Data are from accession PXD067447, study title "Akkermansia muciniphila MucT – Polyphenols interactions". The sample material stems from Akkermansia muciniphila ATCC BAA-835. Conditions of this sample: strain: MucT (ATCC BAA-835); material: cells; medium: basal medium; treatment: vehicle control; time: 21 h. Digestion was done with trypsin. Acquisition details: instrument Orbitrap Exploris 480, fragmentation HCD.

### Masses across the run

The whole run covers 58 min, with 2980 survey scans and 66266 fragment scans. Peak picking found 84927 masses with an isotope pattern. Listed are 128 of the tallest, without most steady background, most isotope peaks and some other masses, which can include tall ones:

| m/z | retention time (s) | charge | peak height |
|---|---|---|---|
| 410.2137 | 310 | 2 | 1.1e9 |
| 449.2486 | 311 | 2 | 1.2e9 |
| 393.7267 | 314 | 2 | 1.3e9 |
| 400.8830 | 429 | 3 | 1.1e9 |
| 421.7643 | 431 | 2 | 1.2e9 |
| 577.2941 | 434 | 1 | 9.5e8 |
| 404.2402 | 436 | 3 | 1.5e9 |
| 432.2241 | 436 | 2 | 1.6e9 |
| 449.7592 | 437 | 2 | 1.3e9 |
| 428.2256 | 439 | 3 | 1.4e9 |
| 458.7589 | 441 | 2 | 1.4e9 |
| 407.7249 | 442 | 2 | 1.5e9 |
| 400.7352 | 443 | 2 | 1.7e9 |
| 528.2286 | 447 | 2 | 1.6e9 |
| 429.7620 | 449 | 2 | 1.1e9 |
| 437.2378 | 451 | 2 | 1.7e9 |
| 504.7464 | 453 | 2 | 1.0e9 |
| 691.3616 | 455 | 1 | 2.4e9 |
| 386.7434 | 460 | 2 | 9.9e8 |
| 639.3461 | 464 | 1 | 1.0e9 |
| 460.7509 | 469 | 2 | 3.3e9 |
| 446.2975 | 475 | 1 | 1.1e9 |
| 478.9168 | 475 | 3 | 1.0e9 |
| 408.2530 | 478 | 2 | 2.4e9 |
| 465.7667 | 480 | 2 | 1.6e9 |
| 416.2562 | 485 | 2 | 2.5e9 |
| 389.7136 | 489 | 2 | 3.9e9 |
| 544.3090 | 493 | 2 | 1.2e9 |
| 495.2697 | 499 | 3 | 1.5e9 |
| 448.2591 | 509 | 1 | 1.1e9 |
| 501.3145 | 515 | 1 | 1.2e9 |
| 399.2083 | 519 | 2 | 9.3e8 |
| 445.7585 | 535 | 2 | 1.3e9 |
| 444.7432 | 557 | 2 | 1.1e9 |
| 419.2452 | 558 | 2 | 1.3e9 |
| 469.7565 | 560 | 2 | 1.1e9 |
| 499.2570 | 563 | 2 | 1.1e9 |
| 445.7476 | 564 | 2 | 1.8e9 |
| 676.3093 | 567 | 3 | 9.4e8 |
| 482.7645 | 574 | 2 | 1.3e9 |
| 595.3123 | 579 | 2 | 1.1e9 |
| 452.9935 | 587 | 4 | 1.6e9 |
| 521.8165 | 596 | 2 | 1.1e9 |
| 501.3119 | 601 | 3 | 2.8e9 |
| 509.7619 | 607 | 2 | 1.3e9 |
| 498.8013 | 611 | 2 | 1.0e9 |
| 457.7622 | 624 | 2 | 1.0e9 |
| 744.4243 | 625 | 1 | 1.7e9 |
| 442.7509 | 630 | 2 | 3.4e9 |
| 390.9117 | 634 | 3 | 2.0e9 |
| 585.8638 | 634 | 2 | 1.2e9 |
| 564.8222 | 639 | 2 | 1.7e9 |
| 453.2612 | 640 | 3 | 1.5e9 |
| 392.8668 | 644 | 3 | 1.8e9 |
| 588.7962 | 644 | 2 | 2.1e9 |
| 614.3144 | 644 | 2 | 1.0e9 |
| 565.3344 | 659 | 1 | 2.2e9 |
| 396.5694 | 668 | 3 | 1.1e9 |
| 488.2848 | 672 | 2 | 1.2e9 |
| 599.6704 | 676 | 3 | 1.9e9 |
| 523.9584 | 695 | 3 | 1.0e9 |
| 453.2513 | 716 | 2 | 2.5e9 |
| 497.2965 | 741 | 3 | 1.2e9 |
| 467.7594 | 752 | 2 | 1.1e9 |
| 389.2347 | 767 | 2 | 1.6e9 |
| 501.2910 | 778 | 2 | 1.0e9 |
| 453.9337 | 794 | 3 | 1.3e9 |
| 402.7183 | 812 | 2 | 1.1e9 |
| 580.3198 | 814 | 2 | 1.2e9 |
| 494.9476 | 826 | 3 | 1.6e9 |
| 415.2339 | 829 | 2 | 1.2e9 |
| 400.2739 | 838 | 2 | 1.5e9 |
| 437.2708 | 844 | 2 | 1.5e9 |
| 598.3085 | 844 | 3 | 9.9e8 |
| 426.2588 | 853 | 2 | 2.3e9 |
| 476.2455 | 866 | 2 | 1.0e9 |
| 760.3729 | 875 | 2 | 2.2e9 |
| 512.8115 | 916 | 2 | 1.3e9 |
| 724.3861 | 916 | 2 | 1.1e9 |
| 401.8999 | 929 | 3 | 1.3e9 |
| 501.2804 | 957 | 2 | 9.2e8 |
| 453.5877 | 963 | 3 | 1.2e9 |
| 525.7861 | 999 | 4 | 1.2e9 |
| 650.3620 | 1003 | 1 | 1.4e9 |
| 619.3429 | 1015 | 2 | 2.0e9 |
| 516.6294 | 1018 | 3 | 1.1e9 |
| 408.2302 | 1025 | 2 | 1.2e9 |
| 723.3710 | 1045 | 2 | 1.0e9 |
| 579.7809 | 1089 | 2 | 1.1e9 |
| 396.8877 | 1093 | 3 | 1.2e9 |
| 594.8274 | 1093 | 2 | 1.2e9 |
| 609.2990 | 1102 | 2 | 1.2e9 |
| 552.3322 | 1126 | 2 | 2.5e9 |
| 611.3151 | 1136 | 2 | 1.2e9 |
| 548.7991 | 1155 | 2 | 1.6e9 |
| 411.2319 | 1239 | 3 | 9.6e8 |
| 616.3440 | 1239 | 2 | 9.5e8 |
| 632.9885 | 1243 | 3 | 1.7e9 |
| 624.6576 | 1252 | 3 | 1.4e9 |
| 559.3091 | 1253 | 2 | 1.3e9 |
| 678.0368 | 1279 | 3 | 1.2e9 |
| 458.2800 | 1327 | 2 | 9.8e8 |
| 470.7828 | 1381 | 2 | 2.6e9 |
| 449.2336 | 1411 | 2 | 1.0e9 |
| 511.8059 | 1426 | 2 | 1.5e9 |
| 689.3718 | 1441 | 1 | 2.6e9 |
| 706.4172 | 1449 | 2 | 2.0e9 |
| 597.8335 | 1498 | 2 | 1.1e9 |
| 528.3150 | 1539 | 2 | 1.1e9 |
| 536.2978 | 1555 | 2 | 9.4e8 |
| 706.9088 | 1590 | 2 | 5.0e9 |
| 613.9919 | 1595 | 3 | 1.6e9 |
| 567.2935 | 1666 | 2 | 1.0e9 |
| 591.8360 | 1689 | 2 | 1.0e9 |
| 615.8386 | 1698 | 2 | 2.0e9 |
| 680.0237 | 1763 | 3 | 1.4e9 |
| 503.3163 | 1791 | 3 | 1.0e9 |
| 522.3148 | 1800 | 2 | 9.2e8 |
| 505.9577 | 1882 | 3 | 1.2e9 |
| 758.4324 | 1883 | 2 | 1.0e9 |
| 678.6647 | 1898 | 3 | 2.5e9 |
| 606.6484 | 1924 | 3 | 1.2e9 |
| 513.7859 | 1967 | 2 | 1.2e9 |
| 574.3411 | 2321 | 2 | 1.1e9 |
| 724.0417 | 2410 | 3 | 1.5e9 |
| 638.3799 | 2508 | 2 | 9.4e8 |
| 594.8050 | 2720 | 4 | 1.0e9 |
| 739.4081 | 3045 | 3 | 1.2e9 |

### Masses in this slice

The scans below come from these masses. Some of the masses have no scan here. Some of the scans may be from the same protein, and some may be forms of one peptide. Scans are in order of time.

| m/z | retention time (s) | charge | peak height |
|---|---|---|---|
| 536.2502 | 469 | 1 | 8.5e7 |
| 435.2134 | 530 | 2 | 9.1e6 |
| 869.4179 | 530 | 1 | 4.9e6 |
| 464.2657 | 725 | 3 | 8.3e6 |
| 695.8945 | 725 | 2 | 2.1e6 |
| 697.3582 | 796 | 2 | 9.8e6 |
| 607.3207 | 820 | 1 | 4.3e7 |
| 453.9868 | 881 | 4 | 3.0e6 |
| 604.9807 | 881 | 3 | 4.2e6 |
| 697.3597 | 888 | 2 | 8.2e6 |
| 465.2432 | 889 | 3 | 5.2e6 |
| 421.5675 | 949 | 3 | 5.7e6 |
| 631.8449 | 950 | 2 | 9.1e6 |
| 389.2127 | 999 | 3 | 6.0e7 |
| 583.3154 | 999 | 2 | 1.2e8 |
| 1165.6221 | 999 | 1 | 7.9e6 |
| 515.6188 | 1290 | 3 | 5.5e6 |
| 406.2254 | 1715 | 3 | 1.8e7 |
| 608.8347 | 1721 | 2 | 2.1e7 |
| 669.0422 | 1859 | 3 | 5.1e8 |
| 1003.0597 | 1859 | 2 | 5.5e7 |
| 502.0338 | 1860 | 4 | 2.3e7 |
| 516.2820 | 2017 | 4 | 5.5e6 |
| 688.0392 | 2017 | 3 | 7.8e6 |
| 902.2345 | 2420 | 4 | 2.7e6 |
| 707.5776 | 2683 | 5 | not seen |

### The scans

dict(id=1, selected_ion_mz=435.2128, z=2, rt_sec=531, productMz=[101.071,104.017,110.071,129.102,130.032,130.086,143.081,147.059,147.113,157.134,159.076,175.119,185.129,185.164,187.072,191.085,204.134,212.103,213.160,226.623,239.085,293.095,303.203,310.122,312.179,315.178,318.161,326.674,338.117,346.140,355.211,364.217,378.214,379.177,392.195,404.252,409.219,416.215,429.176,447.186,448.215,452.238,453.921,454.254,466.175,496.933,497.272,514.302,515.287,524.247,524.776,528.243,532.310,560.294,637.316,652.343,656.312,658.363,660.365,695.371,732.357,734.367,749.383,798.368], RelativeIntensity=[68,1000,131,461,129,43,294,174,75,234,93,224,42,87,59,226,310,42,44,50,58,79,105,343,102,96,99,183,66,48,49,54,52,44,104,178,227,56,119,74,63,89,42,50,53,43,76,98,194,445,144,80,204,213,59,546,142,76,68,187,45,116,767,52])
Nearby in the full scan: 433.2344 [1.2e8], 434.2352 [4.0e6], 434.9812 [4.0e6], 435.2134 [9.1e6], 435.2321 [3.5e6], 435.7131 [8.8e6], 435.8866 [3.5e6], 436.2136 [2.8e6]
Assigned peaks:
147.113,y1
204.134,y2
303.203,y3
404.252,y4
532.310,y5
695.371,y6
338.117,b2
466.175,b3
129.102,y1-H2O
130.086,y1-NH3
514.302,y5-H2O
515.287,y5-NH3
147.059,a1
310.122,a2
101.071,immonium Q
Proposed sequence: C(pam)YQTVGK
Posterior probability: 0.90
Protein: DNA-directed RNA polymerase subunit beta' (rpoC, B2UQY1)

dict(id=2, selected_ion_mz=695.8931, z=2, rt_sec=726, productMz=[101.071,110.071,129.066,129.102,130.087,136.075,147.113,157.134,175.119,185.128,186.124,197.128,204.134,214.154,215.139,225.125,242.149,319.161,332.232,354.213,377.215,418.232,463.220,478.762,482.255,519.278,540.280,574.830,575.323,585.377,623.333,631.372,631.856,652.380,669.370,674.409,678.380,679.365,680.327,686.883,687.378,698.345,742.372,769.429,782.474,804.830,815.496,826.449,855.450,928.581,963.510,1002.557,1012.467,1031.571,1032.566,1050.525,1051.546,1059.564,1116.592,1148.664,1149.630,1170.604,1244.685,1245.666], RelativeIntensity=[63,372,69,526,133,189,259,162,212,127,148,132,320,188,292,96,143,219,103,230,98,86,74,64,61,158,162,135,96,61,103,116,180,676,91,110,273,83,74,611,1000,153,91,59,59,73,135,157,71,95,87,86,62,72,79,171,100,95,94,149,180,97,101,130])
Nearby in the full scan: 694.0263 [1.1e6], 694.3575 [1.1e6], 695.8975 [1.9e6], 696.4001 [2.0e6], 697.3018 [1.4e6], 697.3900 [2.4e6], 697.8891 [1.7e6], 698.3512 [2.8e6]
Assigned peaks:
147.113,y1
332.232,y3
815.496,y7
928.581,y8
1148.664,y10
574.830,y10^2
631.372,y11^2
463.220,b4
1059.564,b9
1116.592,b10
1244.685,b11
129.102,y1-H2O
130.087,y1-NH3
225.125,b2-H2O
215.139,a2
1031.571,a9
686.883,precursor-H2O^2
687.378,precursor-NH3^2
136.075,immonium Y
1032.566,a9 iso1
Proposed sequence: ELGYINRNVGKK
Posterior probability: 0.99
Protein: DNA-directed RNA polymerase subunit beta' (rpoC, B2UQY1)

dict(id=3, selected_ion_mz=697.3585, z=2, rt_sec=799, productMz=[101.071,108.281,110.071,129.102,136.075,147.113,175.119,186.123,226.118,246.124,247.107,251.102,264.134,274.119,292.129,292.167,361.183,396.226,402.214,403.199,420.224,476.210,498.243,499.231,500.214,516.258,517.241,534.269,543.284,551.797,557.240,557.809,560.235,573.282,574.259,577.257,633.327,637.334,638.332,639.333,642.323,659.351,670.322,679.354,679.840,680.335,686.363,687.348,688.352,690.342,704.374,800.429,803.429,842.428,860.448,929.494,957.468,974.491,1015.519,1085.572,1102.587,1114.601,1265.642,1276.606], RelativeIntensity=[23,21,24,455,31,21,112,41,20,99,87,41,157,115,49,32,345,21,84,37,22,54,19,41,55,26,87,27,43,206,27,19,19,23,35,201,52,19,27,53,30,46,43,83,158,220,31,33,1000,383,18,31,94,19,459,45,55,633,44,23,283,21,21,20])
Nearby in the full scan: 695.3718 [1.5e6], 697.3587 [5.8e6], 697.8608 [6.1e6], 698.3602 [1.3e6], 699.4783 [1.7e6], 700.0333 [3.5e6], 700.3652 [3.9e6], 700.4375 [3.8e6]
Assigned peaks:
175.119,y1
361.183,y3
476.210,y4
577.257,y5
690.342,y6
803.429,y7
402.214,y7^2
860.448,y8
974.491,y9
1102.587,y10
551.797,y10^2
1265.642,y11
633.327,y11^2
292.129,b2
420.224,b3
534.269,b4
704.374,b6
560.235,y5-NH3
957.468,y9-NH3
543.284,y10-NH3^2
274.119,b2-H2O
403.199,b3-NH3
516.258,b4-H2O
517.241,b4-NH3
573.282,b5-H2O
574.259,b5-NH3
686.363,b6-H2O
687.348,b6-NH3
800.429,b7-NH3
1015.519,b9-H2O
101.071,a1
264.134,a2
688.352,precursor-H2O^2
292.167,internal YK
136.075,immonium Y
Proposed sequence: QYKNGIITDGER
Posterior probability: 0.99
Protein: DNA-directed RNA polymerase subunit beta' (rpoC, B2UQY1)

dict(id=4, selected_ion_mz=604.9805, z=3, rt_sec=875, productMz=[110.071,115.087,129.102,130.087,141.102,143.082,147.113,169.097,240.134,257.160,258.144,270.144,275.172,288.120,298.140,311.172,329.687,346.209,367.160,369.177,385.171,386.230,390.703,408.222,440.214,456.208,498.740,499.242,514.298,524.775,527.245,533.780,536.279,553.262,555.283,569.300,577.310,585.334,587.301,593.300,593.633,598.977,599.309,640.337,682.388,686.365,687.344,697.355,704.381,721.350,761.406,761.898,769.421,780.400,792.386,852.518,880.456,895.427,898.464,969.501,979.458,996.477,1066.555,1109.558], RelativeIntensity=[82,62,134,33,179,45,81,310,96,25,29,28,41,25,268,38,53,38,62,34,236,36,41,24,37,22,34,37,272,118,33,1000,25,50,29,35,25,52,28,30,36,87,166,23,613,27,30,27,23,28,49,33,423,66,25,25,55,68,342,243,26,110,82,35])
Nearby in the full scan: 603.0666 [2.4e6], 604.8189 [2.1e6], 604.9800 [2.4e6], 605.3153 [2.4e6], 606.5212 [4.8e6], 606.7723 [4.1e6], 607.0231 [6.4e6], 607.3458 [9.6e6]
Against scan 3, the neutral mass is about 419.22 Da heavier. Shifted by that mass, divided by the ion's charge: that scan's y3 to 780.400 (y6 here), y4 to 895.427 (y7 here), y5 to 996.477 (y8 here), y6 to 1109.558 (y9 here), y10^2 to 761.406 (y13^2 here).
Assigned peaks:
147.113,y1
275.172,y2
780.400,y6
390.703,y6^2
895.427,y7
996.477,y8
498.740,y8^2
1109.558,y9
555.283,y9^2
640.337,y11^2
697.355,y12^2
761.406,y13^2
129.102,y1-H2O
130.087,y1-NH3
257.160,y2-H2O
258.144,y2-NH3
577.310,y4-NH3
686.365,b6-H2O
687.344,b6-NH3
598.977,precursor-H2O^3
599.309,precursor-NH3^3
499.242,y8^2 iso1
Proposed sequence: QYKNGIITDGERYQK
Posterior probability: 0.99
Protein: DNA-directed RNA polymerase subunit beta' (rpoC, B2UQY1)

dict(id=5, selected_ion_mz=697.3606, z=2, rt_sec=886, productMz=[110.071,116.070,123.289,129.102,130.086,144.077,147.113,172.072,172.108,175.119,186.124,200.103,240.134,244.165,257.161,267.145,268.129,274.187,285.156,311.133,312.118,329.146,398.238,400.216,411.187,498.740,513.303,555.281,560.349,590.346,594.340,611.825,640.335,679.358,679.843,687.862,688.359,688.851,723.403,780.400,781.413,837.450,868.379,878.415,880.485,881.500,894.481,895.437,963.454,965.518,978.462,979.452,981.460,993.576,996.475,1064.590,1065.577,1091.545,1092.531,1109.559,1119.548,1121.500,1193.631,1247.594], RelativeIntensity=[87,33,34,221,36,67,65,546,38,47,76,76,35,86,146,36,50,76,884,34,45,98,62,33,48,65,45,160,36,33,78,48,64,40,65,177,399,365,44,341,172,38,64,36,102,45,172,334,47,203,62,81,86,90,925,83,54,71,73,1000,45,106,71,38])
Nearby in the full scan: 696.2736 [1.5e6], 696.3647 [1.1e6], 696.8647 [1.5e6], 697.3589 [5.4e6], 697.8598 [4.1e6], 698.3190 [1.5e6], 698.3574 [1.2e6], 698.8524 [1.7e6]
Compared with scan 4, the neutral mass is about 419.21 Da lighter. Shared peaks include that scan's y1, y6, y8, y8^2, y9, y9^2 and y11^2.
Assigned peaks:
147.113,y1
594.340,y4
780.400,y6
996.475,y8
498.740,y8^2
1109.559,y9
555.281,y9^2
611.825,y10^2
640.335,y11^2
172.072,b2
285.156,b3
398.238,b4
1119.548,b10
1247.594,b11
129.102,y1-H2O
130.086,y1-NH3
978.462,y8-H2O
979.452,y8-NH3
1091.545,y9-H2O
1092.531,y9-NH3
267.145,b3-H2O
268.129,b3-NH3
144.077,a2
257.161,a3
688.359,precursor-H2O^2
688.851,precursor-NH3^2
Proposed sequence: NGIITDGERYQK
Posterior probability: 0.99
Protein: DNA-directed RNA polymerase subunit beta' (rpoC, B2UQY1)

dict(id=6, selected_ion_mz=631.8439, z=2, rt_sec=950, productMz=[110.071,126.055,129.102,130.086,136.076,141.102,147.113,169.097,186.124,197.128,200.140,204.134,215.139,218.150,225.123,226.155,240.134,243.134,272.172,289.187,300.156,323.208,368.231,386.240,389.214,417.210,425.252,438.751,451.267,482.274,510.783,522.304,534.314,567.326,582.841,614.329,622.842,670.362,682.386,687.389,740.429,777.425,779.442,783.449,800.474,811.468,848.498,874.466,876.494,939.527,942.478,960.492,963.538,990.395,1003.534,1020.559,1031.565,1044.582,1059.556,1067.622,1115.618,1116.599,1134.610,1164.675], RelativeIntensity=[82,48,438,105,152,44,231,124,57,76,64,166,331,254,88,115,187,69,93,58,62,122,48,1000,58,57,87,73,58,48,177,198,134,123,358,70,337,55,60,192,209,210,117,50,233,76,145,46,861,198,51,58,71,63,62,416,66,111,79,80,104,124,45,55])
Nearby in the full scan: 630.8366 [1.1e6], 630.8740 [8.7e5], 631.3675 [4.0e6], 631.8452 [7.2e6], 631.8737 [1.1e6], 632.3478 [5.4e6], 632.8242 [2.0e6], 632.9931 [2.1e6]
Relative to scan 2, the neutral mass is about 128.10 Da lighter. Recurring here: that scan's b9 and y1. Moved by the same mass, divided by the ion's charge: that scan's y3 to 204.134 (y2 here), y7 to 687.389 (y6 here), y8 to 800.474 (y7 here), y10 to 1020.559 (y9 here), y10^2 to 510.783 (y9^2 here).
Assigned peaks:
147.113,y1
204.134,y2
687.389,y6
800.474,y7
963.538,y8
482.274,y8^2
1020.559,y9
510.783,y9^2
567.326,y10^2
243.134,b2
300.156,b3
960.492,b8
1059.556,b9
129.102,y1-H2O
130.086,y1-NH3
186.124,y2-H2O
670.362,y6-NH3
783.449,y7-NH3
1003.534,y9-NH3
225.123,b2-H2O
942.478,b8-H2O
215.139,a2
1031.565,a9
622.842,precursor-H2O^2
136.076,immonium Y
Proposed sequence: ELGYINRNVGK
Posterior probability: 0.90
Protein: DNA-directed RNA polymerase subunit beta' (rpoC, B2UQY1)

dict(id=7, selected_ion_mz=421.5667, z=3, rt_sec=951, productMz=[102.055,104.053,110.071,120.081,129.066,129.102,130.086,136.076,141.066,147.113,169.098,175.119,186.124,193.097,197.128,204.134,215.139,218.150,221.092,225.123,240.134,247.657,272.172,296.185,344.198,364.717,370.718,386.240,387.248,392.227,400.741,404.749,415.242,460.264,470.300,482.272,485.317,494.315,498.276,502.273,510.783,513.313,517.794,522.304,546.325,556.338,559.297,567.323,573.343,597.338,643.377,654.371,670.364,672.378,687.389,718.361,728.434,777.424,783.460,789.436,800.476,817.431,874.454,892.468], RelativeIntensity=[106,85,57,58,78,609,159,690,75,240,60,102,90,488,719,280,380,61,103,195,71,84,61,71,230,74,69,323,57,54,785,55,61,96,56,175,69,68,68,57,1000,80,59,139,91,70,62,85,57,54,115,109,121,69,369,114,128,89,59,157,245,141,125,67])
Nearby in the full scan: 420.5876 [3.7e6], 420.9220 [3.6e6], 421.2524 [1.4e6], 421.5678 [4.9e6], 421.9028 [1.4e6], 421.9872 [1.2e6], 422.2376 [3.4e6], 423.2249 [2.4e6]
The same neutral mass as scan 6, at another charge and at about the same time. Recurring here: that scan's y1, y2, y6, y7, y8^2, y9^2 and y10^2.
Assigned peaks:
147.113,y1
204.134,y2
573.343,y5
687.389,y6
344.198,y6^2
800.476,y7
400.741,y7^2
482.272,y8^2
510.783,y9^2
567.323,y10^2
129.102,y1-H2O
130.086,y1-NH3
186.124,y2-H2O
670.364,y6-NH3
392.227,y7-NH3^2
502.273,y9-NH3^2
225.123,b2-H2O
102.055,a1
215.139,a2
193.097,internal GY-CO
221.092,internal GY
498.276,internal INRN
136.076,immonium Y
Proposed sequence: ELGYINRNVGK
Posterior probability: 0.99
Protein: DNA-directed RNA polymerase subunit beta' (rpoC, B2UQY1)

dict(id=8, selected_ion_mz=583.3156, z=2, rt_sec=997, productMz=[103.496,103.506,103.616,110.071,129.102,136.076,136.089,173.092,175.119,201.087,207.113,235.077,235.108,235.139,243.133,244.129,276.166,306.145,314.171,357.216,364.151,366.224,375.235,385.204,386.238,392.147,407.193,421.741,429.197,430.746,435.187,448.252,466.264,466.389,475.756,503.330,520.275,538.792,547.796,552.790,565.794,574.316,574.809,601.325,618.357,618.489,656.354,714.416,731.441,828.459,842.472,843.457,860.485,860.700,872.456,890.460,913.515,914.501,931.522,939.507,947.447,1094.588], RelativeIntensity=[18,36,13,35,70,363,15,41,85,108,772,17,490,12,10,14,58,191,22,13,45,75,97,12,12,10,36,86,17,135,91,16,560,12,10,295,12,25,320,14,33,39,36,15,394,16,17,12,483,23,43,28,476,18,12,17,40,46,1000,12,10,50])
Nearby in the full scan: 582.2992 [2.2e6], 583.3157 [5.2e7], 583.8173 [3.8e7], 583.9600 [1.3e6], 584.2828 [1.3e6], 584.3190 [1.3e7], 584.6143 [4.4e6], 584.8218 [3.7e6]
Assigned peaks:
175.119,y1
276.166,y2
375.235,y3
503.330,y4
618.357,y5
731.441,y6
366.224,y6^2
860.485,y7
430.746,y7^2
931.522,y8
466.264,y8^2
1094.588,y9
547.796,y9^2
235.108,b2
306.145,b3
435.187,b4
890.460,b8
601.325,y5-NH3
714.416,y6-NH3
357.216,y6-H2O^2
842.472,y7-H2O
843.457,y7-NH3
421.741,y7-H2O^2
913.515,y8-H2O
914.501,y8-NH3
538.792,y9-H2O^2
872.456,b8-H2O
207.113,a2
407.193,a4
173.092,internal AE-CO
201.087,internal AE
243.133,internal EL
244.129,internal DK
314.171,internal AEL
364.151,internal YAE
429.197,internal AELD
136.076,immonium Y
Proposed sequence: AYAELDKVTR
Posterior probability: 0.99
Protein: DNA-directed RNA polymerase subunit beta' (rpoC, B2UQY1)

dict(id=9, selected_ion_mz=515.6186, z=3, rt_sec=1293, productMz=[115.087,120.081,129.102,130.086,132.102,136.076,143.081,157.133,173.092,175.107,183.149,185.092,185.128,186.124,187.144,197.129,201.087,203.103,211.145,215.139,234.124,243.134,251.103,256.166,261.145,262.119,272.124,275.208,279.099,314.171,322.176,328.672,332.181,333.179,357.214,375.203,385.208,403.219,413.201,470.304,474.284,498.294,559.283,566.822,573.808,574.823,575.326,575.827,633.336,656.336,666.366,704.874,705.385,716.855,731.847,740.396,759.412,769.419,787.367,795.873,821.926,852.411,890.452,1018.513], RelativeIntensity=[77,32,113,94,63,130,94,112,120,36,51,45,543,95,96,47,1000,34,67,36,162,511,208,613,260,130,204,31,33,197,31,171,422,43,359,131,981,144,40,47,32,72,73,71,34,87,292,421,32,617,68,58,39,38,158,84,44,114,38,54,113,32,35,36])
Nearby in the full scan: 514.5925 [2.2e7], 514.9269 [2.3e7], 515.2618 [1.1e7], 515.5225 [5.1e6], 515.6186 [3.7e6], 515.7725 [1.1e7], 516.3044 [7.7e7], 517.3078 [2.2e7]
Assigned peaks:
474.284,y3
759.412,y6
890.452,y7
1018.513,y8
573.808,y9^2
666.366,y11^2
385.208,b7-NH3^2
186.124,a2
Proposed sequence: NVGKKQMGDIIWR
Posterior probability: 0.90
Protein: DNA-directed RNA polymerase subunit beta' (rpoC, B2UQY1)
Probably mixed in: NFLPPESAR [z=2] - b2 262.119, b3 375.203, y5 559.283, y6 656.336, y7 769.419

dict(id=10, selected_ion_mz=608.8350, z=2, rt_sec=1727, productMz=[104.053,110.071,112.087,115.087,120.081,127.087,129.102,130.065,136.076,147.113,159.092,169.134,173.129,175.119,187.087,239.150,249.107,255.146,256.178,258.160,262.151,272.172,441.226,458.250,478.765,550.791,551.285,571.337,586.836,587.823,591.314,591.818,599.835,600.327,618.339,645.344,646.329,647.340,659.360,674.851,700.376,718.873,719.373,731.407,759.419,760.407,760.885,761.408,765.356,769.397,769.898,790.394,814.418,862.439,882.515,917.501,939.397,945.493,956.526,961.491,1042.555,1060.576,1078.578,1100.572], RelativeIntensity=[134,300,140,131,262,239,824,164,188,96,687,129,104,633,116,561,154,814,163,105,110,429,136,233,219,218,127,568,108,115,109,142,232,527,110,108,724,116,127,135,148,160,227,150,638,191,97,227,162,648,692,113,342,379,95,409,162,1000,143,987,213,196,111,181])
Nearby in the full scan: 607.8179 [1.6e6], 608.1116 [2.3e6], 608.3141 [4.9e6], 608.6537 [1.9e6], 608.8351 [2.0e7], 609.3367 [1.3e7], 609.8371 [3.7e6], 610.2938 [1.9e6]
Assigned peaks:
175.119,y1
272.172,y2
458.250,y3
571.337,y4
700.376,y5
814.418,y6
961.491,y7
256.178,b2
646.329,b5
759.419,b6
945.493,b7
1042.555,b8
255.146,y2-NH3
441.226,y3-NH3
1100.572,y8-NH3
550.791,y8-NH3^2
239.150,b2-NH3
618.339,a5
917.501,a7
599.835,precursor-H2O^2
600.327,precursor-NH3^2
112.087,immonium R-NH3
120.081,immonium F
159.092,immonium W
Proposed sequence: VRFNEIWPR
Posterior probability: 0.99
Protein: DNA-directed RNA polymerase subunit beta' (rpoC, B2UQY1)

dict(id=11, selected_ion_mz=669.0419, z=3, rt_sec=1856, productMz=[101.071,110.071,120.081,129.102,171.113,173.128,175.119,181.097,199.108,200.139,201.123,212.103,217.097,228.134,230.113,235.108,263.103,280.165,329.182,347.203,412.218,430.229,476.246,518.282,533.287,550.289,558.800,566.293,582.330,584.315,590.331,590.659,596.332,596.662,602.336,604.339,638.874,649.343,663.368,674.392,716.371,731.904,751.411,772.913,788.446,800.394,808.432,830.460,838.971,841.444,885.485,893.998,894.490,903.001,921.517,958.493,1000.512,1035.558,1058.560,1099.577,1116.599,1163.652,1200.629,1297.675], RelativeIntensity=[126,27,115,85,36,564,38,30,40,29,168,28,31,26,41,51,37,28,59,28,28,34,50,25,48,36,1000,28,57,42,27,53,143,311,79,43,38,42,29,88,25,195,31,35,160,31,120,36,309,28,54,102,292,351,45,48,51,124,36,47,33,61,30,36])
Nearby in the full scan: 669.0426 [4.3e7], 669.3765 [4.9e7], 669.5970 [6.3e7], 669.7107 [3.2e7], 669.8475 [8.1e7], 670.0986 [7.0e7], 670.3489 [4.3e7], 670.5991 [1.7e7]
Assigned peaks:
175.119,y1
347.203,y3
476.246,y4
604.339,y5
751.411,y6
808.432,y7
921.517,y8
1035.558,y9
518.282,y9^2
1163.652,y10
582.330,y10^2
638.874,y11^2
674.392,y12^2
731.904,y13^2
788.446,y14^2
838.971,y15^2
903.001,y16^2
602.336,y16^3
201.123,b2
329.182,b3
430.229,b4
230.113,y4-NH3^2
830.460,y15-NH3^2
893.998,y16-H2O^2
894.490,y16-NH3^2
412.218,b4-H2O
173.128,a2
663.368,precursor-NH3^3
171.113,internal LG
200.139,internal VQ-CO
228.134,internal VQ
101.071,immonium Q
120.081,immonium F
Proposed sequence: TVQTLDALKNLGFKEATR
Posterior probability: 0.99
Protein: DNA-directed RNA polymerase subunit beta' (rpoC, B2UQY1)

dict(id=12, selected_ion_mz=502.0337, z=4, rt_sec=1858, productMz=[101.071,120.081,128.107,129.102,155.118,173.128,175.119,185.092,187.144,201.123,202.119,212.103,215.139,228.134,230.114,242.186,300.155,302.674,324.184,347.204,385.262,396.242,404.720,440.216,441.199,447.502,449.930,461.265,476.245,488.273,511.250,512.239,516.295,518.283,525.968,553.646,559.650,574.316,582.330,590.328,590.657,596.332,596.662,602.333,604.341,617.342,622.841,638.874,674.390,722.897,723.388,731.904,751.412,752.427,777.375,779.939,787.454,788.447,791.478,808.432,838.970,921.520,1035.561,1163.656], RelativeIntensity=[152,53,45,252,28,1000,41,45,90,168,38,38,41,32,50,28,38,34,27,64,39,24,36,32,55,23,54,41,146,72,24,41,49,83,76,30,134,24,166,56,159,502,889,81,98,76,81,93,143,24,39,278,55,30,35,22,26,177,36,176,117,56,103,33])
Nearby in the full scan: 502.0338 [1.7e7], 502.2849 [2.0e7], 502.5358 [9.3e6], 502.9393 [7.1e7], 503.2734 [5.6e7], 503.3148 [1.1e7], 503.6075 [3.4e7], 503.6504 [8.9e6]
Same neutral mass as scan 11, at another charge and at about the same time. Shared peaks include that scan's y10, y10^2, y11^2, y12^2, y13^2, y14^2, y15^2 and y16^3.
Assigned peaks:
175.119,y1
347.204,y3
476.245,y4
604.341,y5
302.674,y5^2
202.119,y5^3
751.412,y6
808.432,y7
404.720,y7^2
921.520,y8
461.265,y8^2
1035.561,y9
518.283,y9^2
1163.656,y10
582.330,y10^2
638.874,y11^2
674.390,y12^2
449.930,y12^3
731.904,y13^2
488.273,y13^3
788.447,y14^2
525.968,y14^3
838.970,y15^2
559.650,y15^3
602.333,y16^3
201.123,b2
553.646,b15^3
230.114,y4-NH3^2
722.897,y13-H2O^2
723.388,y13-NH3^2
779.939,y14-NH3^2
173.128,a2
187.144,internal TL-CO
215.139,internal TL
228.134,internal VQ
242.186,internal LK
300.155,internal LDA
101.071,immonium Q
120.081,immonium F
Proposed sequence: TVQTLDALKNLGFKEATR
Posterior probability: 0.99
Protein: DNA-directed RNA polymerase subunit beta' (rpoC, B2UQY1)
Probably mixed in: AEKDYIGLTMLPR [z=3] - y4 516.295, y5 617.342, b7 777.375, y7 787.454

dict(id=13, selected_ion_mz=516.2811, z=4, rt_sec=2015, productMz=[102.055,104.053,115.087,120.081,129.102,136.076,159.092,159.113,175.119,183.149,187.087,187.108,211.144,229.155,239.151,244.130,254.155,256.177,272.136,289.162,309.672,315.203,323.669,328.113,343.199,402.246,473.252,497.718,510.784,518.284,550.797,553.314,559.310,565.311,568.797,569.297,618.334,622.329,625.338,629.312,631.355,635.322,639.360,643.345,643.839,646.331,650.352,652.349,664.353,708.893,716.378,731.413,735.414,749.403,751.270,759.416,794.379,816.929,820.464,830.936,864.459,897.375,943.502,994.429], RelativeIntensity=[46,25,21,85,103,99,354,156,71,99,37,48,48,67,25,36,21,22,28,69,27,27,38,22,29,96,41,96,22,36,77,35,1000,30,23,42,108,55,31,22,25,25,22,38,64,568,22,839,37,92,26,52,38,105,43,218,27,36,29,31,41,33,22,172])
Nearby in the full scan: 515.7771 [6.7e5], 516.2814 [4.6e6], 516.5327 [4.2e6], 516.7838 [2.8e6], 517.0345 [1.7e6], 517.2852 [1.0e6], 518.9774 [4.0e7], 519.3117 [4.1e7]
Compared with scan 10, this peptide measures about 845.44 Da heavier. Shared peaks include that scan's b2, b5, b6 and y1.
Assigned peaks:
175.119,y1
289.162,y2
402.246,y3
565.311,y4
622.329,y5
735.414,y6
864.459,y7
510.784,y8^2
559.310,y9^2
652.349,y10^2
708.893,y11^2
256.177,b2
646.331,b5
323.669,b5^2
759.416,b6
473.252,b7^2
664.353,b10^2
749.403,b12^2
830.936,b13^2
272.136,y2-NH3
550.797,y9-NH3^2
643.345,y10-H2O^2
643.839,y10-NH3^2
239.151,b2-NH3
120.081,b2-NH3^2
618.334,a5
553.314,internal PRELG
716.378,internal PRELGY
102.055,immonium E
136.076,immonium Y
159.092,immonium W
Proposed sequence: VRFNEIWPRELGYINR
Posterior probability: 0.99
Protein: DNA-directed RNA polymerase subunit beta' (rpoC, B2UQY1)
Probably mixed in: SVGVPIPCFCYHPK [z=3] - b2 187.108, b3 244.130, b4 343.199, y7 897.375, y8 994.429

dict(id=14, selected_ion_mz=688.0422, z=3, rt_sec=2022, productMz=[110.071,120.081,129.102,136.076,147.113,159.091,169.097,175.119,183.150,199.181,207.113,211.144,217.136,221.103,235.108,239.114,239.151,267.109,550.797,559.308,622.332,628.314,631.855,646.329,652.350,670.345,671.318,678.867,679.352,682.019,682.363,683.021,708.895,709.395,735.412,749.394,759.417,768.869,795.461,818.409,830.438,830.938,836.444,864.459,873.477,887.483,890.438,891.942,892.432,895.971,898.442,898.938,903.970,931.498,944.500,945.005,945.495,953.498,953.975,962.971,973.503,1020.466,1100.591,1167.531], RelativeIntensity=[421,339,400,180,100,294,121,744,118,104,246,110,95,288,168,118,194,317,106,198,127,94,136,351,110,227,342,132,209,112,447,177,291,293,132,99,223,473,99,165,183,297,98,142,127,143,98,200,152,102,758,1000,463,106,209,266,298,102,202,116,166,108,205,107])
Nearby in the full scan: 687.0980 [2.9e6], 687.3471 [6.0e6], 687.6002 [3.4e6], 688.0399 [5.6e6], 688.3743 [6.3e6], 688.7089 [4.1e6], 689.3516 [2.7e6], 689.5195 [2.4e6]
Same neutral mass as scan 13, at another charge and at about the same time. Shared peaks include that scan's b13^2, y1, y5, y6, y7, y9^2, y10^2 and y11^2.
Assigned peaks:
175.119,y1
622.332,y5
735.412,y6
864.459,y7
559.308,y9^2
652.350,y10^2
708.895,y11^2
830.438,y13^2
903.970,y14^2
646.329,b5
759.417,b6
945.495,b7
749.394,b12^2
830.938,b13^2
887.483,b14^2
944.500,b15^2
1100.591,y9-NH3
550.797,y9-NH3^2
973.503,y15-NH3^2
239.151,b2-NH3
120.081,b2-NH3^2
628.314,b5-H2O
682.363,precursor-NH3^3
136.076,immonium Y
159.091,immonium W
709.395,y11^2 iso1
945.005,b15^2 iso1
Proposed sequence: VRFNEIWPRELGYINR
Posterior probability: 0.99
Protein: DNA-directed RNA polymerase subunit beta' (rpoC, B2UQY1)

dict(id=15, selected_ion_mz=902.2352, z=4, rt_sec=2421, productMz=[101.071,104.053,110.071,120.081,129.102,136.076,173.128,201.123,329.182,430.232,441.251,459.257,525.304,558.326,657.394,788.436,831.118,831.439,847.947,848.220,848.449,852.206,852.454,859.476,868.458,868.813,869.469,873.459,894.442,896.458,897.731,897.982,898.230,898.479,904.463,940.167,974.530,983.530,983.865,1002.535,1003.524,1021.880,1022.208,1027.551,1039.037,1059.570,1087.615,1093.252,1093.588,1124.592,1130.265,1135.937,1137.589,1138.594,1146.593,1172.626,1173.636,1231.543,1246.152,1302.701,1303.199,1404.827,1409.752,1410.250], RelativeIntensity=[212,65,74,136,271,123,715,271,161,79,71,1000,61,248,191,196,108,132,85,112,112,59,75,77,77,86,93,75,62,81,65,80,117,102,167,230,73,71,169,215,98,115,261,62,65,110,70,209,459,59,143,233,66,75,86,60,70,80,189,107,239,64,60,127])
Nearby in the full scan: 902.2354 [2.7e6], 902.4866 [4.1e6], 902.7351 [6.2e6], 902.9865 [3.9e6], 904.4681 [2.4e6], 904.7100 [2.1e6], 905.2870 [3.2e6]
Compared with scan 12, this peptide measures about 1600.81 Da heavier. The peaks in common include that scan's b2. Shifted by that mass, divided by the ion's charge: scan 12's y12^3 to 983.530 (y28^3 here), y13^3 to 1021.880 (y29^3 here), y14^3 to 1059.570 (y30^3 here), y15^3 to 1093.252 (y31^3 here), y16^3 to 1135.937 (y32^3 here).
Assigned peaks:
459.257,y4
558.326,y5
657.394,y6
788.436,y7
1002.535,y9
1172.626,y11
1039.037,y20^2
983.530,y28^3
1021.880,y29^3
1059.570,y30^3
1093.252,y31^3
1135.937,y32^3
852.206,y32^4
201.123,b2
329.182,b3
430.232,b4
1246.152,b24^2
831.118,b24^3
1302.701,b25^2
868.813,b25^3
1409.752,b27^2
940.167,b27^3
129.102,y1-H2O
441.251,y4-H2O
525.304,b5-H2O
173.128,a2
897.731,precursor-H2O^4
897.982,precursor-NH3^4
101.071,immonium Q
104.053,immonium M
120.081,immonium F
852.454,y32^4 iso1
898.230,precursor-NH3^4 iso1
898.479,precursor-NH3^4 iso2
983.865,y28^3 iso1
1022.208,y29^3 iso1
1093.588,y31^3 iso1
1173.636,y11 iso1
1303.199,b25^2 iso1
1410.250,b27^2 iso1
Proposed sequence: TVQTLDALKNLGFKEATRSGCSIGIVDMVVPSQK
Posterior probability: 0.90
Protein: DNA-directed RNA polymerase subunit beta' (rpoC, B2UQY1)

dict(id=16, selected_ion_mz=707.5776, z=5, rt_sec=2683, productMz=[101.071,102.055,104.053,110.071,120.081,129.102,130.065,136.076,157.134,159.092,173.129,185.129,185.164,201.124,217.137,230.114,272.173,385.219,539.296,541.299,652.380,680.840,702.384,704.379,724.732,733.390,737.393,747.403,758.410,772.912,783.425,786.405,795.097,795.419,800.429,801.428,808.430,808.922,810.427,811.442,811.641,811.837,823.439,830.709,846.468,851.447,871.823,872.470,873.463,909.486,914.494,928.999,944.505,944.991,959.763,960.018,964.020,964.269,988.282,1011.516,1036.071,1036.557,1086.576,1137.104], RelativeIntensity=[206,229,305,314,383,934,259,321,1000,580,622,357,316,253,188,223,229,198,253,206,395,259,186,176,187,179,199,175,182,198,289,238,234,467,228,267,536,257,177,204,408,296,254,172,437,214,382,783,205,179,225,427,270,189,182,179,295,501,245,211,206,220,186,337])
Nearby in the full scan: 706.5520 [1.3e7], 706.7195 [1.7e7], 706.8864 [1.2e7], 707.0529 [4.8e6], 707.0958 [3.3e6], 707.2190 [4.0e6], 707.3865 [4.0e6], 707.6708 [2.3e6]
Assigned peaks:
680.840,y11^2
737.393,y12^2
772.912,y13^2
808.430,y14^2
539.296,y14^3
872.470,y15^2
928.999,y16^2
1086.576,y19^2
724.732,y19^3
1137.104,y20^2
758.410,y20^3
733.390,b6
846.468,b7
129.102,y1-H2O
101.071,immonium Q
102.055,immonium E
110.071,immonium H
136.076,immonium Y
159.092,immonium W
Proposed sequence: YQKVVDIWTQTTDVIQAALYRKLEHNEGSK
Posterior probability: 0.90
Protein: DNA-directed RNA polymerase subunit beta' (rpoC, B2UQY1)

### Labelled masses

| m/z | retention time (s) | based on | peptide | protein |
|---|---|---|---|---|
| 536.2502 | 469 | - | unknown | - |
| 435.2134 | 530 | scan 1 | C(pam)YQTVGK | rpoC |
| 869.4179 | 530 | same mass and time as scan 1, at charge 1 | C(pam)YQTVGK | rpoC |
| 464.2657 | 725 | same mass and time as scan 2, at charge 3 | ELGYINRNVGKK | rpoC |
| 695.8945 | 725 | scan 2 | ELGYINRNVGKK | rpoC |
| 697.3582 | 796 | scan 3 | QYKNGIITDGER | rpoC |
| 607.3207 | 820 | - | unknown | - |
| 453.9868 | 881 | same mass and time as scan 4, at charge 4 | QYKNGIITDGERYQK | rpoC |
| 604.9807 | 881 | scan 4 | QYKNGIITDGERYQK | rpoC |
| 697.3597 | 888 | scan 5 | NGIITDGERYQK | rpoC |
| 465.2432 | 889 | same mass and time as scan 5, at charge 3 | NGIITDGERYQK | rpoC |
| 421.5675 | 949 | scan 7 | ELGYINRNVGK | rpoC |
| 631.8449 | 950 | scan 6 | ELGYINRNVGK | rpoC |
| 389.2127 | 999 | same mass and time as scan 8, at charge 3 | AYAELDKVTR | rpoC |
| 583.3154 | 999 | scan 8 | AYAELDKVTR | rpoC |
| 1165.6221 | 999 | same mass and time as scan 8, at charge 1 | AYAELDKVTR | rpoC |
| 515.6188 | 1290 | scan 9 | NVGKKQMGDIIWR | rpoC |
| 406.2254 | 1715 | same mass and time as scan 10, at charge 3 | VRFNEIWPR | rpoC |
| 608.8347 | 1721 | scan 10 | VRFNEIWPR | rpoC |
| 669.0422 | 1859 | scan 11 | TVQTLDALKNLGFKEATR | rpoC |
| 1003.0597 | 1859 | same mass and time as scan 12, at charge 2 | TVQTLDALKNLGFKEATR | rpoC |
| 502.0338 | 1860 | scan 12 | TVQTLDALKNLGFKEATR | rpoC |
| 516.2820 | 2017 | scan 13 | VRFNEIWPRELGYINR | rpoC |
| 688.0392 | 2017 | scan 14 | VRFNEIWPRELGYINR | rpoC |
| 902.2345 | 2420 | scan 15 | TVQTLDALKNLGFKEATRSGCSIGIVDMVVPSQK | rpoC |
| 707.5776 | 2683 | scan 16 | YQKVVDIWTQTTDVIQAALYRKLEHNEGSK | rpoC |

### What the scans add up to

- Scans 1, 2, 3, 4, 5, 6, 7, 8, 9, 10, 11, 12, 13, 14, 15 and 16: 13 peptides of DNA-directed RNA polymerase subunit beta' (rpoC, B2UQY1). These scans cover residues 590-625, 628-661 and 668-719 of its 1398 residues.